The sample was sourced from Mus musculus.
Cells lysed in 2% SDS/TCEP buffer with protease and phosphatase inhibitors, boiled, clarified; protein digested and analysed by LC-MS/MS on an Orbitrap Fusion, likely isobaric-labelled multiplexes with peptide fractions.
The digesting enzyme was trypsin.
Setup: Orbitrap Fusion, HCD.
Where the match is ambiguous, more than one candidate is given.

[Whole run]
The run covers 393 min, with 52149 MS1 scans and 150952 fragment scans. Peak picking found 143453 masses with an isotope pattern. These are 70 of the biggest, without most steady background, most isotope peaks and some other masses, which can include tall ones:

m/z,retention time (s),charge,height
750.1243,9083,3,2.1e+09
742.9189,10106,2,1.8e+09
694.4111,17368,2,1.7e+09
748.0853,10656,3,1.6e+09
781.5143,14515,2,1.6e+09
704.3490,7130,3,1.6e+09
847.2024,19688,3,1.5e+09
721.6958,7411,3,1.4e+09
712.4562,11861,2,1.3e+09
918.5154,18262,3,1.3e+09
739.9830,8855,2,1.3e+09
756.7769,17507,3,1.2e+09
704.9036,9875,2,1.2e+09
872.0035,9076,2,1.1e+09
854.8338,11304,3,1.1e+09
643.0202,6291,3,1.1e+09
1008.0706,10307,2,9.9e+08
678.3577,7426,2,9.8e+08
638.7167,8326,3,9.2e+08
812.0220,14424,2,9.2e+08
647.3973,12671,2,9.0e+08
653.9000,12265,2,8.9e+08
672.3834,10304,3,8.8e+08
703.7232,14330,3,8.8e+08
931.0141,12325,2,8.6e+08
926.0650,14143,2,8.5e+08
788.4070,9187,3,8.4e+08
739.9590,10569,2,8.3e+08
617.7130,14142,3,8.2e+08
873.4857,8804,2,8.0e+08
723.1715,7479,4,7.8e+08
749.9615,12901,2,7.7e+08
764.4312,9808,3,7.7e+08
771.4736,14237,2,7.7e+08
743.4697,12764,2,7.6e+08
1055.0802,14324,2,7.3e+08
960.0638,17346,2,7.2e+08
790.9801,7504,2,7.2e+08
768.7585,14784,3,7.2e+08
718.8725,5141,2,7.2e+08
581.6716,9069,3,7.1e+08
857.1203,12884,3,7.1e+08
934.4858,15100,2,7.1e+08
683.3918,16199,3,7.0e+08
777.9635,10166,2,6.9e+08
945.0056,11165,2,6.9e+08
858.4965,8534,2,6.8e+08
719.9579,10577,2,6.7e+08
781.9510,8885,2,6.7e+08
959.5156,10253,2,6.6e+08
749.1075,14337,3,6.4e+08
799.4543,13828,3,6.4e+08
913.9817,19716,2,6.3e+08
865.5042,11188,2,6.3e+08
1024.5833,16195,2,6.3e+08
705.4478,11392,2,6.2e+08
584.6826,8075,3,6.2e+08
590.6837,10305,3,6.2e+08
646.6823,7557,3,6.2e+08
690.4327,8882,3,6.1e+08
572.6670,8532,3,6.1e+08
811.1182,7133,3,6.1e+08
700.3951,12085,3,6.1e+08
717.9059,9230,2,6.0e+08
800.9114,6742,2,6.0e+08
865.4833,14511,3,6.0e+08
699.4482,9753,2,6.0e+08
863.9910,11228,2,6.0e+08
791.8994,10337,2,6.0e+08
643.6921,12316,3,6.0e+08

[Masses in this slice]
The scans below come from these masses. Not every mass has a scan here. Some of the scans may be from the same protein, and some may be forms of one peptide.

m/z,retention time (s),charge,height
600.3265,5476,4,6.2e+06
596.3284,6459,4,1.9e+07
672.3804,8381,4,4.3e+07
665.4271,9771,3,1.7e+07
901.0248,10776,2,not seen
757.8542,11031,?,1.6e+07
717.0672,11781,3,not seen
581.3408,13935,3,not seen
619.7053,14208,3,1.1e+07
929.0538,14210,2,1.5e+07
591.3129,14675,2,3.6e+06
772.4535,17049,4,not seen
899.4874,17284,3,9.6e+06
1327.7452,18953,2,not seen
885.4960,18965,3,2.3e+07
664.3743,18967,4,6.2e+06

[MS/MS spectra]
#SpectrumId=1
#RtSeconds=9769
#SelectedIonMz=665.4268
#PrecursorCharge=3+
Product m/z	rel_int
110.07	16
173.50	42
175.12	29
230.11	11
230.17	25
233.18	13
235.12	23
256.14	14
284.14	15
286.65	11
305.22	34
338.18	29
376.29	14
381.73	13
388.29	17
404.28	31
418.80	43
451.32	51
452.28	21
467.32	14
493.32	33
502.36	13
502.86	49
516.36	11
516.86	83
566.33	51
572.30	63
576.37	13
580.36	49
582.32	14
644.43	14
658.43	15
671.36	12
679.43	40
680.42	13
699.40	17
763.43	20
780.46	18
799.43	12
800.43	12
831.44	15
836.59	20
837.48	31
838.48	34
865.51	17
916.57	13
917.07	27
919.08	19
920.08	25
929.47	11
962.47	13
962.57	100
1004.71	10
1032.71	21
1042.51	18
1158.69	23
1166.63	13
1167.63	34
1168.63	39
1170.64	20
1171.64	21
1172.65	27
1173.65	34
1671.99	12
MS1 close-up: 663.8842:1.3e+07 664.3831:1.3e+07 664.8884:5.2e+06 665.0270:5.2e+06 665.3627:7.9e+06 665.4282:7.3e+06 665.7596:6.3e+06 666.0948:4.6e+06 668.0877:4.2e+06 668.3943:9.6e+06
Possible peptides:
#1 (+304.21)-VK(+304.21)PVPWVEK(+304.21) [0.99]
From: Replication factor C subunit 4 (Rfc4, Q99J62)
Fragment ions:
- 305.22: whole tag
- 376.29: a1
- 404.28: b1
- 418.80: b2(2+)
- 451.32: y1
- 467.32: b3(2+)
- 516.86: b4(2+)
- 580.36: y2
- 658.43: b6(2+)
- 679.43: y3
- 836.59: b2
- 865.51: y4
- 962.57: y5
- 1004.71: a4
- 1032.71: b4
- 1158.69: y7
Probably mixed in: (+304.21)-FNLTGLNEQVPHYR [z=3] - y1 175.12, y2 338.18, b2 566.33, y4 572.30, y5 671.36, b4 780.46, y6 799.43, b5 837.48, y8 1042.51

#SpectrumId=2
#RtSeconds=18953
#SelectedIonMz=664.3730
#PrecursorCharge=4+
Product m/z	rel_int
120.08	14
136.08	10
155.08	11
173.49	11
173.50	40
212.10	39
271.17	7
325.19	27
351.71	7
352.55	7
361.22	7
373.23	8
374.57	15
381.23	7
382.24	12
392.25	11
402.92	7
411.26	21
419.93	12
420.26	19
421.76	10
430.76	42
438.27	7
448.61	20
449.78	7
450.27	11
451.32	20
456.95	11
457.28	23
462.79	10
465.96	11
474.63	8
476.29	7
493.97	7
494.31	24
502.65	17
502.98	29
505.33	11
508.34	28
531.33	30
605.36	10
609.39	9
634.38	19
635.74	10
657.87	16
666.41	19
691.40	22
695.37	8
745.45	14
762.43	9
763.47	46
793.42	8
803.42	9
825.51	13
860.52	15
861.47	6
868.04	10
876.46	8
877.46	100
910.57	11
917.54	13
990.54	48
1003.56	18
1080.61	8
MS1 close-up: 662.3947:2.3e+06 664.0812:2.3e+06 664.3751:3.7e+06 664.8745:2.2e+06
Possible peptides:
#1 (+304.21)-SLEGADLPNLLFYGPPGTGK(+304.21) [0.99]
From: Replication factor C subunit 4 (Rfc4, Q99J62)
Fragment ions:
- 120.08: Imm-F
- 136.08: Imm-Y
- 155.08: int. GP
- 212.10: int. PN
- 325.19: int. LPN
- 373.23: y5-H2O(2+)
- 382.24: y5(2+)
- 392.25: b1
- 421.76: y6-H2O(2+)
- 430.76: y6(2+)
- 438.27: int. LPNL
- 451.32: y1
- 505.33: b2
- 508.34: y2
- 609.39: y3
- 634.38: b3
- 666.41: y4
- 691.40: b4
- 745.45: y5-H2O
- 762.43: b5
- 763.47: y5
- 860.52: y6
- 877.46: b6
- 917.54: y7
- 990.54: b7
- 1080.61: y8

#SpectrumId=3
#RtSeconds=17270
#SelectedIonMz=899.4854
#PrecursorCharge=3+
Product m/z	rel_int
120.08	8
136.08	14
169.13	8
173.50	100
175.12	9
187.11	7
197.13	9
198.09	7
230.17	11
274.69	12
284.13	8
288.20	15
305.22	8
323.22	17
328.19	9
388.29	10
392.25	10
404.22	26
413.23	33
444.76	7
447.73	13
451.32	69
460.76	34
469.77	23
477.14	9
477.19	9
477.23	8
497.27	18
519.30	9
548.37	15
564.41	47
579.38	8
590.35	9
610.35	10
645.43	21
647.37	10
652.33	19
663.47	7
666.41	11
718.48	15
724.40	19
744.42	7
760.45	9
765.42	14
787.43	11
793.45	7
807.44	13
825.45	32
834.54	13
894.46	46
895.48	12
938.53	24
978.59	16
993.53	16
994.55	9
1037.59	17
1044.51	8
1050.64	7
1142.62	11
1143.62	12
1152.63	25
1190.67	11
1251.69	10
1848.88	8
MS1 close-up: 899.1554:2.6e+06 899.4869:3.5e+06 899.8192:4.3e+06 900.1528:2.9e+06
Possible peptides:
#1 (+304.21)-SMEIEVLVDADPVVDNSQK(+304.21) [0.99]
From: Cytosolic acyl coenzyme A thioester hydrolase (Acot7, Q91V12)
Fragment ions:
- 284.13: int. ADP
- 305.22: whole tag
- 328.19: int. LVD
- 392.25: b1
- 451.32: y1
- 579.38: y2
- 652.33: b3
- 666.41: y3
- 765.42: b4
- 894.46: b5
- 895.48: y5
- 993.53: b6
- 994.55: y6
- 1190.67: y8
Probably mixed in: (+304.21)-SFANTLVDVC(+57.02)AYAGSGNVLK(+304.21) [z=3] - y2 564.41, b3 610.35, y3 663.47, b4 724.40, b5 825.45, y5 834.54, b6 938.53, y7 978.59, b7 1037.59, b8 1152.63, b9 1251.69

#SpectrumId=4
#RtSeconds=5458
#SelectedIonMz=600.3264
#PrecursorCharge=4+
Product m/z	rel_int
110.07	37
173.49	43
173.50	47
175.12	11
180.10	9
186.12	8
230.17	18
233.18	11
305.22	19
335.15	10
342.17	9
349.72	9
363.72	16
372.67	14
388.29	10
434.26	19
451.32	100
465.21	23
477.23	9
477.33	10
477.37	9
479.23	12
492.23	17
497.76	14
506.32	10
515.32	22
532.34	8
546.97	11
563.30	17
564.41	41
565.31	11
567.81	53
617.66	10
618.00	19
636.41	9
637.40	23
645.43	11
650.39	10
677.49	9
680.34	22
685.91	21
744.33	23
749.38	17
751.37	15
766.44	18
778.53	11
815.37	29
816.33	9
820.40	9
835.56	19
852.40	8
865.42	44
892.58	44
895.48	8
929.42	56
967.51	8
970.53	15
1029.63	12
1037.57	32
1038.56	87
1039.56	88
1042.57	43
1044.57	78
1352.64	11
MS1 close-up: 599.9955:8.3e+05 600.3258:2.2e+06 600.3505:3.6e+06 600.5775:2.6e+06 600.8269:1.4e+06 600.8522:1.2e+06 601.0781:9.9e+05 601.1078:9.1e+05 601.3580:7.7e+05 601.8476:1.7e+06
Possible peptides:
#1 IM(+15.99)RPDDANVAGNVHGGTILK(+304.21) [0.90]
#2 IMRP(+15.99)DDANVAGNVHGGTILK(+304.21) [0.05]
From: Cytosolic acyl coenzyme A thioester hydrolase (Acot7, Q91V12)
Fragment ions (best match):
- 110.07: Imm-H
- 305.22: whole tag
- 372.67: b6(2+)
- 451.32: y1
- 465.21: b8(2+)
- 506.32: y7-H2O(2+)
- 515.32: y7(2+)
- 564.41: y2
- 565.31: b5-CH4SO
- 650.39: y10(2+)
- 677.49: y3
- 680.34: b6-CH4SO
- 685.91: y11(2+)
- 744.33: b6
- 751.37: b7-CH4SO
- 778.53: y4
- 815.37: b7
- 835.56: y5
- 852.40: b17-H2O(2+)
- 865.42: b8-CH4SO
- 892.58: y6
- 929.42: b8
- 1029.63: y7
- 1352.64: b13-NH3

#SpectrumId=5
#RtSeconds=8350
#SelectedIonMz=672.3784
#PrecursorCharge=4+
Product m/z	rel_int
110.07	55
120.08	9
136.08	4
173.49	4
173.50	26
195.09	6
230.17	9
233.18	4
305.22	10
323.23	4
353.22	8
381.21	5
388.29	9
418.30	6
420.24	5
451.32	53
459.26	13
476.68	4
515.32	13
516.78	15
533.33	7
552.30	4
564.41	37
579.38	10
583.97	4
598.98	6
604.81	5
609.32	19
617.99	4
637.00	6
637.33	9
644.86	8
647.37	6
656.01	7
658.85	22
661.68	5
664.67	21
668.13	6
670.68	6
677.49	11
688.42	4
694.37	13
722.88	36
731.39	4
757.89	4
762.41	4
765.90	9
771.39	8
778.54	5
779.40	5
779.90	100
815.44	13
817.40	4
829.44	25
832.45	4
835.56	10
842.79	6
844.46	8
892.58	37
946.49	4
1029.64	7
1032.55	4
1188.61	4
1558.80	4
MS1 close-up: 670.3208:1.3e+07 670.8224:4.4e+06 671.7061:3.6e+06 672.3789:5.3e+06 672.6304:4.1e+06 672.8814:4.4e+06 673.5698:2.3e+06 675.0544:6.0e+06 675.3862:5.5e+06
Compared with scan 4, this peptide measures about 288.21 Da heavier. The peaks in common include scan 4's y1, y2, y3, y4, y5, y6, y7 and y7(2+). Moved by the same mass, divided by the ion's charge: scan 4's b6 to 1032.55, b6(2+) to 516.78, b8(2+) to 609.32.
Possible peptides:
#1 (+304.21)-IMRPDDANVAGNVHGGTILK(+304.21) [0.99]
From: Cytosolic acyl coenzyme A thioester hydrolase (Acot7, Q91V12)
Fragment ions:
- 110.07: Imm-H
- 195.09: int. HG
- 305.22: whole tag
- 353.22: b3(2+)
- 418.30: b1
- 451.32: y1
- 459.26: b5(2+)
- 515.32: y7(2+)
- 516.78: b6(2+)
- 552.30: b7(2+)
- 564.41: y2
- 598.98: b14(3+)
- 609.32: b8(2+)
- 617.99: b15(3+)
- 637.00: b16(3+)
- 637.33: b16(3+) 13C
- 658.85: b9(2+)
- 668.13: precursor-NH3(4+)
- 670.68: b17(3+)
- 677.49: y3
- 688.42: b3-NH3
- 694.37: b10(2+)
- 722.88: b11(2+)
- 771.39: b12-NH3(2+)
- 778.54: y4
- 779.90: b12(2+)
- 829.44: b13(2+)
- 835.56: y5
- 892.58: y6
- 1029.64: y7
- 1032.55: b6
- 1558.80: b12

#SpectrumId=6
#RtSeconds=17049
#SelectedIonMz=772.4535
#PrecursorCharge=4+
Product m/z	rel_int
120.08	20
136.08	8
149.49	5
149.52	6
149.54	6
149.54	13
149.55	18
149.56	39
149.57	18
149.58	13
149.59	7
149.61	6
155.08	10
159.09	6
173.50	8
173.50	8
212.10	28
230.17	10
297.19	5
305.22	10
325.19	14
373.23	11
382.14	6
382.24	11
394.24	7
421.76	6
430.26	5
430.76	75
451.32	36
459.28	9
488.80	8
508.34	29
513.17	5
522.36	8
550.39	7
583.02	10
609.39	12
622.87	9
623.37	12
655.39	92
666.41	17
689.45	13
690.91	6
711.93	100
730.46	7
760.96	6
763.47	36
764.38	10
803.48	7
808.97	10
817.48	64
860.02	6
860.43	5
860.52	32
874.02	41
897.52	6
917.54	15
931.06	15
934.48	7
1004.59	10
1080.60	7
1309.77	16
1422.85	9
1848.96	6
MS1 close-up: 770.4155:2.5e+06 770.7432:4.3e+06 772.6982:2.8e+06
Compared with scan 2, the neutral mass is about 432.32 Da heavier. Recurring here: that scan's y3, y4, y5, y5(2+), y6, y6(2+), y7 and y8. Moved by the same mass: scan 2's b6 to 1309.77 (b7 here), b7 to 1422.85 (b8 here).
Possible peptides:
#1 (+304.21)-K(+304.21)SLEGADLPNLLFYGPPGTGK(+304.21) [0.90]
From: Replication factor C subunit 4 (Rfc4, Q99J62)
Fragment ions:
- 120.08: Imm-F
- 136.08: Imm-Y
- 155.08: int. GP
- 212.10: int. PN
- 305.22: whole tag
- 325.19: int. LPN
- 373.23: y5-H2O(2+)
- 382.24: y5(2+)
- 421.76: y6-H2O(2+)
- 430.76: y6(2+)
- 451.32: y1
- 459.28: y7(2+)
- 508.34: y2
- 609.39: y3
- 655.39: b7(2+)
- 666.41: y4
- 711.93: b8(2+)
- 763.47: y5
- 808.97: b10-NH3(2+)
- 817.48: b10(2+)
- 860.52: y6
- 874.02: b11(2+)
- 917.54: y7
- 1080.60: y8
- 1309.77: b7
- 1422.85: b8

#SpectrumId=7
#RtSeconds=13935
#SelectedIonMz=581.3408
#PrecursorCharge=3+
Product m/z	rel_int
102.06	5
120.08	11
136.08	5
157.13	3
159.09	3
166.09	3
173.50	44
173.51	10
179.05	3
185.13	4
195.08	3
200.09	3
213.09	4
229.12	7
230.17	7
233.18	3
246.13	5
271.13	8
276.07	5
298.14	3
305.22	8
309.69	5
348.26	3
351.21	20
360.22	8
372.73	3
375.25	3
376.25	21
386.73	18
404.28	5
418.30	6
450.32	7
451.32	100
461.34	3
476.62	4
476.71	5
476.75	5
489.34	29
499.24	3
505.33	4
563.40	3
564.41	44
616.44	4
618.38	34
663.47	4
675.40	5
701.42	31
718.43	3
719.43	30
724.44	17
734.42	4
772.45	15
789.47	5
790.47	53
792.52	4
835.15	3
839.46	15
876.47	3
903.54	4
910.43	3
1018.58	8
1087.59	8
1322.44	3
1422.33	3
Possible peptides:
#1 (+304.21)-AIETALDC(+57.02)LK(+304.21) [0.99]
From: Transformation/transcription domain-associated protein (Trrap, A0A1D5RLL4)
Fragment ions:
- 102.06: Imm-E
- 157.13: int. AL-CO
- 185.13: int. AL
- 229.12: int. LD
- 276.07: int. DC(+57.02)
- 305.22: whole tag
- 348.26: a1
- 376.25: b1
- 451.32: y1
- 461.34: a2
- 489.34: b2
- 564.41: y2
- 618.38: b3
- 701.42: b4-H2O
- 719.43: b4
- 724.44: y3
- 772.45: b5-H2O
- 790.47: b5
- 839.46: y4
- 903.54: b6
- 1018.58: b7

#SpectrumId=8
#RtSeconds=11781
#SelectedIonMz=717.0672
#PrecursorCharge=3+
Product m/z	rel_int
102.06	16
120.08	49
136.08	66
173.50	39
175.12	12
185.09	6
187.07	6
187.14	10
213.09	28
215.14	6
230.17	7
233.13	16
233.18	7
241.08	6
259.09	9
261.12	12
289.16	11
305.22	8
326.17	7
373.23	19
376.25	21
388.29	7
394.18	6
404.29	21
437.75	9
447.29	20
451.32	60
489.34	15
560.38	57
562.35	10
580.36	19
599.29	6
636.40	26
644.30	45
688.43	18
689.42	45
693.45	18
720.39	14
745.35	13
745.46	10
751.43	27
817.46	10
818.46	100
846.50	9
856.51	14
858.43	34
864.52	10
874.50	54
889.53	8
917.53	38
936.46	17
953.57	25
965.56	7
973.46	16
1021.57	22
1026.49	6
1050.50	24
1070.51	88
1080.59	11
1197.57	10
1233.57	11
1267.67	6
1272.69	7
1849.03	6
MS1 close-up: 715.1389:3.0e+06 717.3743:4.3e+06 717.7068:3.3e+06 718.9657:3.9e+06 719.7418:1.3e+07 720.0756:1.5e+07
Possible peptides:
#1 (+304.21)-ALAQGEFYTLDGQK(+304.21) [0.99]
From: Cell surface hyaluronidase (Cemip2, Q5FWI3)
Fragment ions:
- 102.06: Imm-E
- 120.08: Imm-F
- 136.08: Imm-Y
- 305.22: whole tag
- 376.25: b1
- 451.32: y1
- 489.34: b2
- 560.38: b3
- 562.35: y2-NH3
- 636.40: y3
- 688.43: b4
- 745.46: b5
- 751.43: y4
- 846.50: y5-H2O
- 864.52: y5
- 874.50: b6
- 965.56: y6
- 1021.57: b7
- 1267.67: b9-H2O
Probably mixed in: (+304.21)-AALEEVYPDLTPEENR [z=3] - y1 175.12, y2 289.16, b2 447.29, y5 644.30, b4 689.42, y6 745.35, b5 818.46, y7 858.43, b6 917.53, y8 973.46, y9 1070.51, b7 1080.59, y10 1233.57

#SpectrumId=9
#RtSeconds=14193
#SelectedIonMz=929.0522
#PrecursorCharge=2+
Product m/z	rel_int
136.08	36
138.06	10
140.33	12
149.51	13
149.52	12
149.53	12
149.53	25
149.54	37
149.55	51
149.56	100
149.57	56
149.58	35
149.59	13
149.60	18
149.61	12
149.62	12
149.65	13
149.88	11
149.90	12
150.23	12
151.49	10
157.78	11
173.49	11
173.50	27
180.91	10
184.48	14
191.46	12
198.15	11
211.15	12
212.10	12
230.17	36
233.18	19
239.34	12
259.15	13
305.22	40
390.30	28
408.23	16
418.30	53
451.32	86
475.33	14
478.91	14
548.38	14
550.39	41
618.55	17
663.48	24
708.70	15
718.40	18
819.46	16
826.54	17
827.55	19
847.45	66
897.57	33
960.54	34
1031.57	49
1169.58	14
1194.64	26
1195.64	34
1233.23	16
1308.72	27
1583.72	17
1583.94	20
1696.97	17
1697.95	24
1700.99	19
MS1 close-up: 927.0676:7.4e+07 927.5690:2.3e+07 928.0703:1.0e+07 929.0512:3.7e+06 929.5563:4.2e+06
Possible peptides:
#1 (+304.21)-IGNEEIAYLVK(+304.21) [0.99]
From: Replication factor C subunit 4 (Rfc4, Q99J62)
Fragment ions:
- 136.08: Imm-Y
- 305.22: whole tag
- 390.30: a1
- 418.30: b1
- 451.32: y1
- 475.33: b2
- 550.39: y2
- 663.48: y3
- 718.40: b4
- 819.46: a5
- 826.54: y4
- 847.45: b5
- 897.57: y5
- 960.54: b6
- 1031.57: b7
- 1194.64: b8
- 1195.64: b8 13C

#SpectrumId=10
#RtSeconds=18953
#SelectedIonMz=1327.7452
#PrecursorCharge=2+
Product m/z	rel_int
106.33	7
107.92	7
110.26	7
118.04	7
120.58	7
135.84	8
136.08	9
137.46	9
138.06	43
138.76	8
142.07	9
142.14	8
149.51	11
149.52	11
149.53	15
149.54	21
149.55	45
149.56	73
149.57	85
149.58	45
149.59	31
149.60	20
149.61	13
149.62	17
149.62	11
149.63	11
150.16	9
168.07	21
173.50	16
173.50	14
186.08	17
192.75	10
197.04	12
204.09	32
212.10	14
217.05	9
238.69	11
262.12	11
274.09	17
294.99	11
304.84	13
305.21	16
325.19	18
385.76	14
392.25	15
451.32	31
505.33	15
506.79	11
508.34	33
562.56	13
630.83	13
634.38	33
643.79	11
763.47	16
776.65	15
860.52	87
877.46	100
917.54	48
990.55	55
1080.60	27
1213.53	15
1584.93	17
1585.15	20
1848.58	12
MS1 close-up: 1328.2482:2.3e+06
The same neutral mass as scan 2, in a different charge state and at about the same time. The peaks in common include scan 2's b6, b7, y1, y2, y5, y6, y7 and y8.
Possible peptides:
#1 (+304.21)-SLEGADLPNLLFYGPPGTGK(+304.21) [0.99]
From: Replication factor C subunit 4 (Rfc4, Q99J62)
Fragment ions:
- 136.08: Imm-Y
- 305.21: whole tag
- 325.19: int. LPN
- 392.25: b1
- 451.32: y1
- 505.33: b2
- 508.34: y2
- 634.38: b3
- 763.47: y5
- 860.52: y6
- 877.46: b6
- 917.54: y7
- 990.55: b7
- 1080.60: y8

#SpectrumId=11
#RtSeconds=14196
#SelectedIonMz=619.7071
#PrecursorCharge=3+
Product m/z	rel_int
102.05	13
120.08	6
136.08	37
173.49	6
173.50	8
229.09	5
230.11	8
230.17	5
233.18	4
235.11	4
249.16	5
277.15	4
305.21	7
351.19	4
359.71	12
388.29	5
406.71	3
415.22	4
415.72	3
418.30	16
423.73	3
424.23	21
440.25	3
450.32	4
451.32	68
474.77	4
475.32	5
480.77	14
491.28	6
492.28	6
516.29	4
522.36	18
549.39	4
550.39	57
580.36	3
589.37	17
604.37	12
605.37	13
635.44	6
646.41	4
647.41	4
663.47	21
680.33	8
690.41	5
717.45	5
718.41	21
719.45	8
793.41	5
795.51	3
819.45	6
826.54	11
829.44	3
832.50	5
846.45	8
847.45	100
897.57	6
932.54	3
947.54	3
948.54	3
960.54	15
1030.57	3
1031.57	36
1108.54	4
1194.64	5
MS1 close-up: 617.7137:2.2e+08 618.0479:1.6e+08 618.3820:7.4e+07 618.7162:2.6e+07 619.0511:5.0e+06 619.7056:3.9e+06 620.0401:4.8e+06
Same neutral mass as scan 9, at another charge and at about the same time. The peaks in common include that scan's b6, b7, b8, y1, y2, y3, y4 and y5.
Possible peptides:
#1 (+304.21)-IGNEEIAYLVK(+304.21) [0.99]
From: Replication factor C subunit 4 (Rfc4, Q99J62)
Fragment ions:
- 102.05: Imm-E
- 136.08: Imm-Y
- 235.11: int. AY
- 249.16: int. YL-CO
- 277.15: int. YL
- 305.21: whole tag
- 418.30: b1
- 451.32: y1
- 475.32: b2
- 550.39: y2
- 589.37: b3
- 663.47: y3
- 690.41: a4
- 718.41: b4
- 819.45: a5
- 826.54: y4
- 829.44: b5-H2O
- 847.45: b5
- 897.57: y5
- 932.54: a6
- 960.54: b6
- 1031.57: b7
- 1194.64: b8

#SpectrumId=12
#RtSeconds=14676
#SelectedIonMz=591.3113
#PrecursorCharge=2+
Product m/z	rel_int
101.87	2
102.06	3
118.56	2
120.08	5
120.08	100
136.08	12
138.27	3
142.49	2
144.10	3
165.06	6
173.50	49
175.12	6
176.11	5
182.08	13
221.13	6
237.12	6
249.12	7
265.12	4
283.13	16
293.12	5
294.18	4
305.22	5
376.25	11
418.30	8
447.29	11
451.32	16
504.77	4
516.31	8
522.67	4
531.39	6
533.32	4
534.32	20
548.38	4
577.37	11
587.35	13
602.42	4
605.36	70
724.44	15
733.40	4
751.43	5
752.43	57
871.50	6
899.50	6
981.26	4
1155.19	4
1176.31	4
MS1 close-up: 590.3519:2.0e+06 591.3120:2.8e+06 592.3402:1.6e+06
Possible peptides:
#1 (+304.21)-AASAFFTY [0.99]
From: Cytosolic acyl coenzyme A thioester hydrolase (Acot7, Q91V12)
Fragment ions:
- 120.08: Imm-F
- 136.08: Imm-Y
- 182.08: y1
- 221.13: int. FT-CO
- 249.12: int. FT
- 265.12: y2-H2O
- 283.13: y2
- 305.22: whole tag
- 376.25: b1
- 447.29: b2
- 516.31: b3-H2O
- 534.32: b3
- 577.37: a4
- 587.35: b4-H2O
- 605.36: b4
- 724.44: a5
- 752.43: b5
- 871.50: a6
- 899.50: b6

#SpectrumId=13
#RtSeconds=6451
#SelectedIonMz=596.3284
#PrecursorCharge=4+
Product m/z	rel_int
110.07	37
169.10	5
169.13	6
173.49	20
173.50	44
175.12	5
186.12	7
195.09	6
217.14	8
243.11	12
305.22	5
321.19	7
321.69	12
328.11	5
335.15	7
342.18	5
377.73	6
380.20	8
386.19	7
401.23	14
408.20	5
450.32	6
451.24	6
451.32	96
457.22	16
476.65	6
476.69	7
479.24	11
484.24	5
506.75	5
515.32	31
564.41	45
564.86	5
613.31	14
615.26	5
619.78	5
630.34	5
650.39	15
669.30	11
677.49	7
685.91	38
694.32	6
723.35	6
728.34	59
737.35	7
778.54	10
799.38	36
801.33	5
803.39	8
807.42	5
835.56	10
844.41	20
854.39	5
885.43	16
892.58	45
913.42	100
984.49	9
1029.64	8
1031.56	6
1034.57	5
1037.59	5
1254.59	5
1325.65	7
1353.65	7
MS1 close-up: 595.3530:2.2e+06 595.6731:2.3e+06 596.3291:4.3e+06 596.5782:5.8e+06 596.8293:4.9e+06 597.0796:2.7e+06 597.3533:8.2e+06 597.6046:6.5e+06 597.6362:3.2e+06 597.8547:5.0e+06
Compared with scan 5, this peptide measures about 304.20 Da lighter. Shared peaks include scan 5's y1, y2, y3, y4, y5, y6, y7 and y7(2+). Shifted by that mass, divided by the ion's charge: scan 5's b6 to 728.34, b8(2+) to 457.22, b9(2+) to 506.75, b12 to 1254.59.
Possible peptides:
#1 IMRPDDANVAGNVHGGTILK(+304.21) [0.99]
From: Cytosolic acyl coenzyme A thioester hydrolase (Acot7, Q91V12)
Fragment ions:
- 110.07: Imm-H
- 195.09: int. HG
- 217.14: a2
- 243.11: int. AGN
- 305.22: whole tag
- 328.11: int. PDD
- 342.18: int. NVAG
- 401.23: b3
- 408.20: int. GNVH
- 451.32: y1
- 457.22: b8(2+)
- 506.75: b9(2+)
- 515.32: y7(2+)
- 564.41: y2
- 564.86: y8(2+)
- 613.31: b5
- 650.39: y10(2+)
- 677.49: y3
- 685.91: y11(2+)
- 728.34: b6
- 737.35: b14-NH3(2+)
- 778.54: y4
- 799.38: b7
- 835.56: y5
- 844.41: b17-H2O(2+)
- 885.43: a8
- 892.58: y6
- 913.42: b8
- 1029.64: y7
- 1254.59: b12
- 1353.65: b13

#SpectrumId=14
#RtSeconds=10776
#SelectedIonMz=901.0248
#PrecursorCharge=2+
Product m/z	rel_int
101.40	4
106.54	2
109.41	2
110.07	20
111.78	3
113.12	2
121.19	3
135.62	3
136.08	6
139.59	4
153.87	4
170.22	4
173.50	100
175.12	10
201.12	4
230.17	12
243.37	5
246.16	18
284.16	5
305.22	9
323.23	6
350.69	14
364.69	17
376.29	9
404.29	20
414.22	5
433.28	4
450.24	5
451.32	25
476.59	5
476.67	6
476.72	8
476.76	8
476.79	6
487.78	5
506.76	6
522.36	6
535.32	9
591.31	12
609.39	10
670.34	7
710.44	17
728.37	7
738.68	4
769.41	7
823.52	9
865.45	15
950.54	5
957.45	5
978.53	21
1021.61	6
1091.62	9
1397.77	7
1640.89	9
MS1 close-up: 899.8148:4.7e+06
Possible peptides:
#1 (+304.21)-VMSENILTGTK(+304.21) [0.99]
From: Cytosolic acyl coenzyme A thioester hydrolase (Acot7, Q91V12)
Fragment ions:
- 305.22: whole tag
- 376.29: a1
- 404.29: b1
- 451.32: y1
- 535.32: b2
- 609.39: y3
- 710.44: y4
- 823.52: y5
- 865.45: b5
- 950.54: a6
- 978.53: b6
- 1091.62: b7
- 1397.77: y10

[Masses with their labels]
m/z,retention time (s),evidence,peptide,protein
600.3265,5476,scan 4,IM(+15.99)RPDDANVAGNVHGGTILK(+304.21) (site uncertain),Acot7
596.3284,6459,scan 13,IMRPDDANVAGNVHGGTILK(+304.21),Acot7
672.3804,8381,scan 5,(+304.21)-IMRPDDANVAGNVHGGTILK(+304.21),Acot7
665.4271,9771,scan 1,(+304.21)-VK(+304.21)PVPWVEK(+304.21),Rfc4
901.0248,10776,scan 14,(+304.21)-VMSENILTGTK(+304.21),Acot7
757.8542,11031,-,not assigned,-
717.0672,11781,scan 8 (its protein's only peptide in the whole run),(+304.21)-ALAQGEFYTLDGQK(+304.21),Cemip2 (rests on one peptide)
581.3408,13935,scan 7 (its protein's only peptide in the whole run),(+304.21)-AIETALDC(+57.02)LK(+304.21),Trrap (rests on one peptide)
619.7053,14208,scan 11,(+304.21)-IGNEEIAYLVK(+304.21),Rfc4
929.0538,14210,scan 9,(+304.21)-IGNEEIAYLVK(+304.21),Rfc4
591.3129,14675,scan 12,(+304.21)-AASAFFTY,Acot7
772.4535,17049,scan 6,(+304.21)-K(+304.21)SLEGADLPNLLFYGPPGTGK(+304.21),Rfc4
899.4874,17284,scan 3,(+304.21)-SMEIEVLVDADPVVDNSQK(+304.21),Acot7
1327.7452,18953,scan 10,(+304.21)-SLEGADLPNLLFYGPPGTGK(+304.21),Rfc4
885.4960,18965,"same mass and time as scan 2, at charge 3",(+304.21)-SLEGADLPNLLFYGPPGTGK(+304.21),Rfc4
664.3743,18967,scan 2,(+304.21)-SLEGADLPNLLFYGPPGTGK(+304.21),Rfc4

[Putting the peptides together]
- Scans 1, 2, 6, 9, 10 and 11: 4 peptides of Replication factor C subunit 4 (Rfc4, Q99J62). These scans cover residues 35-43, 64-84 and 222-232 of its 364 residues.
- Scans 3, 4, 5, 12, 13 and 14: 4 peptides of Cytosolic acyl coenzyme A thioester hydrolase (Acot7, Q91V12). These scans cover residues 60-79, 143-153, 304-322 and 326-333 of its 381 residues.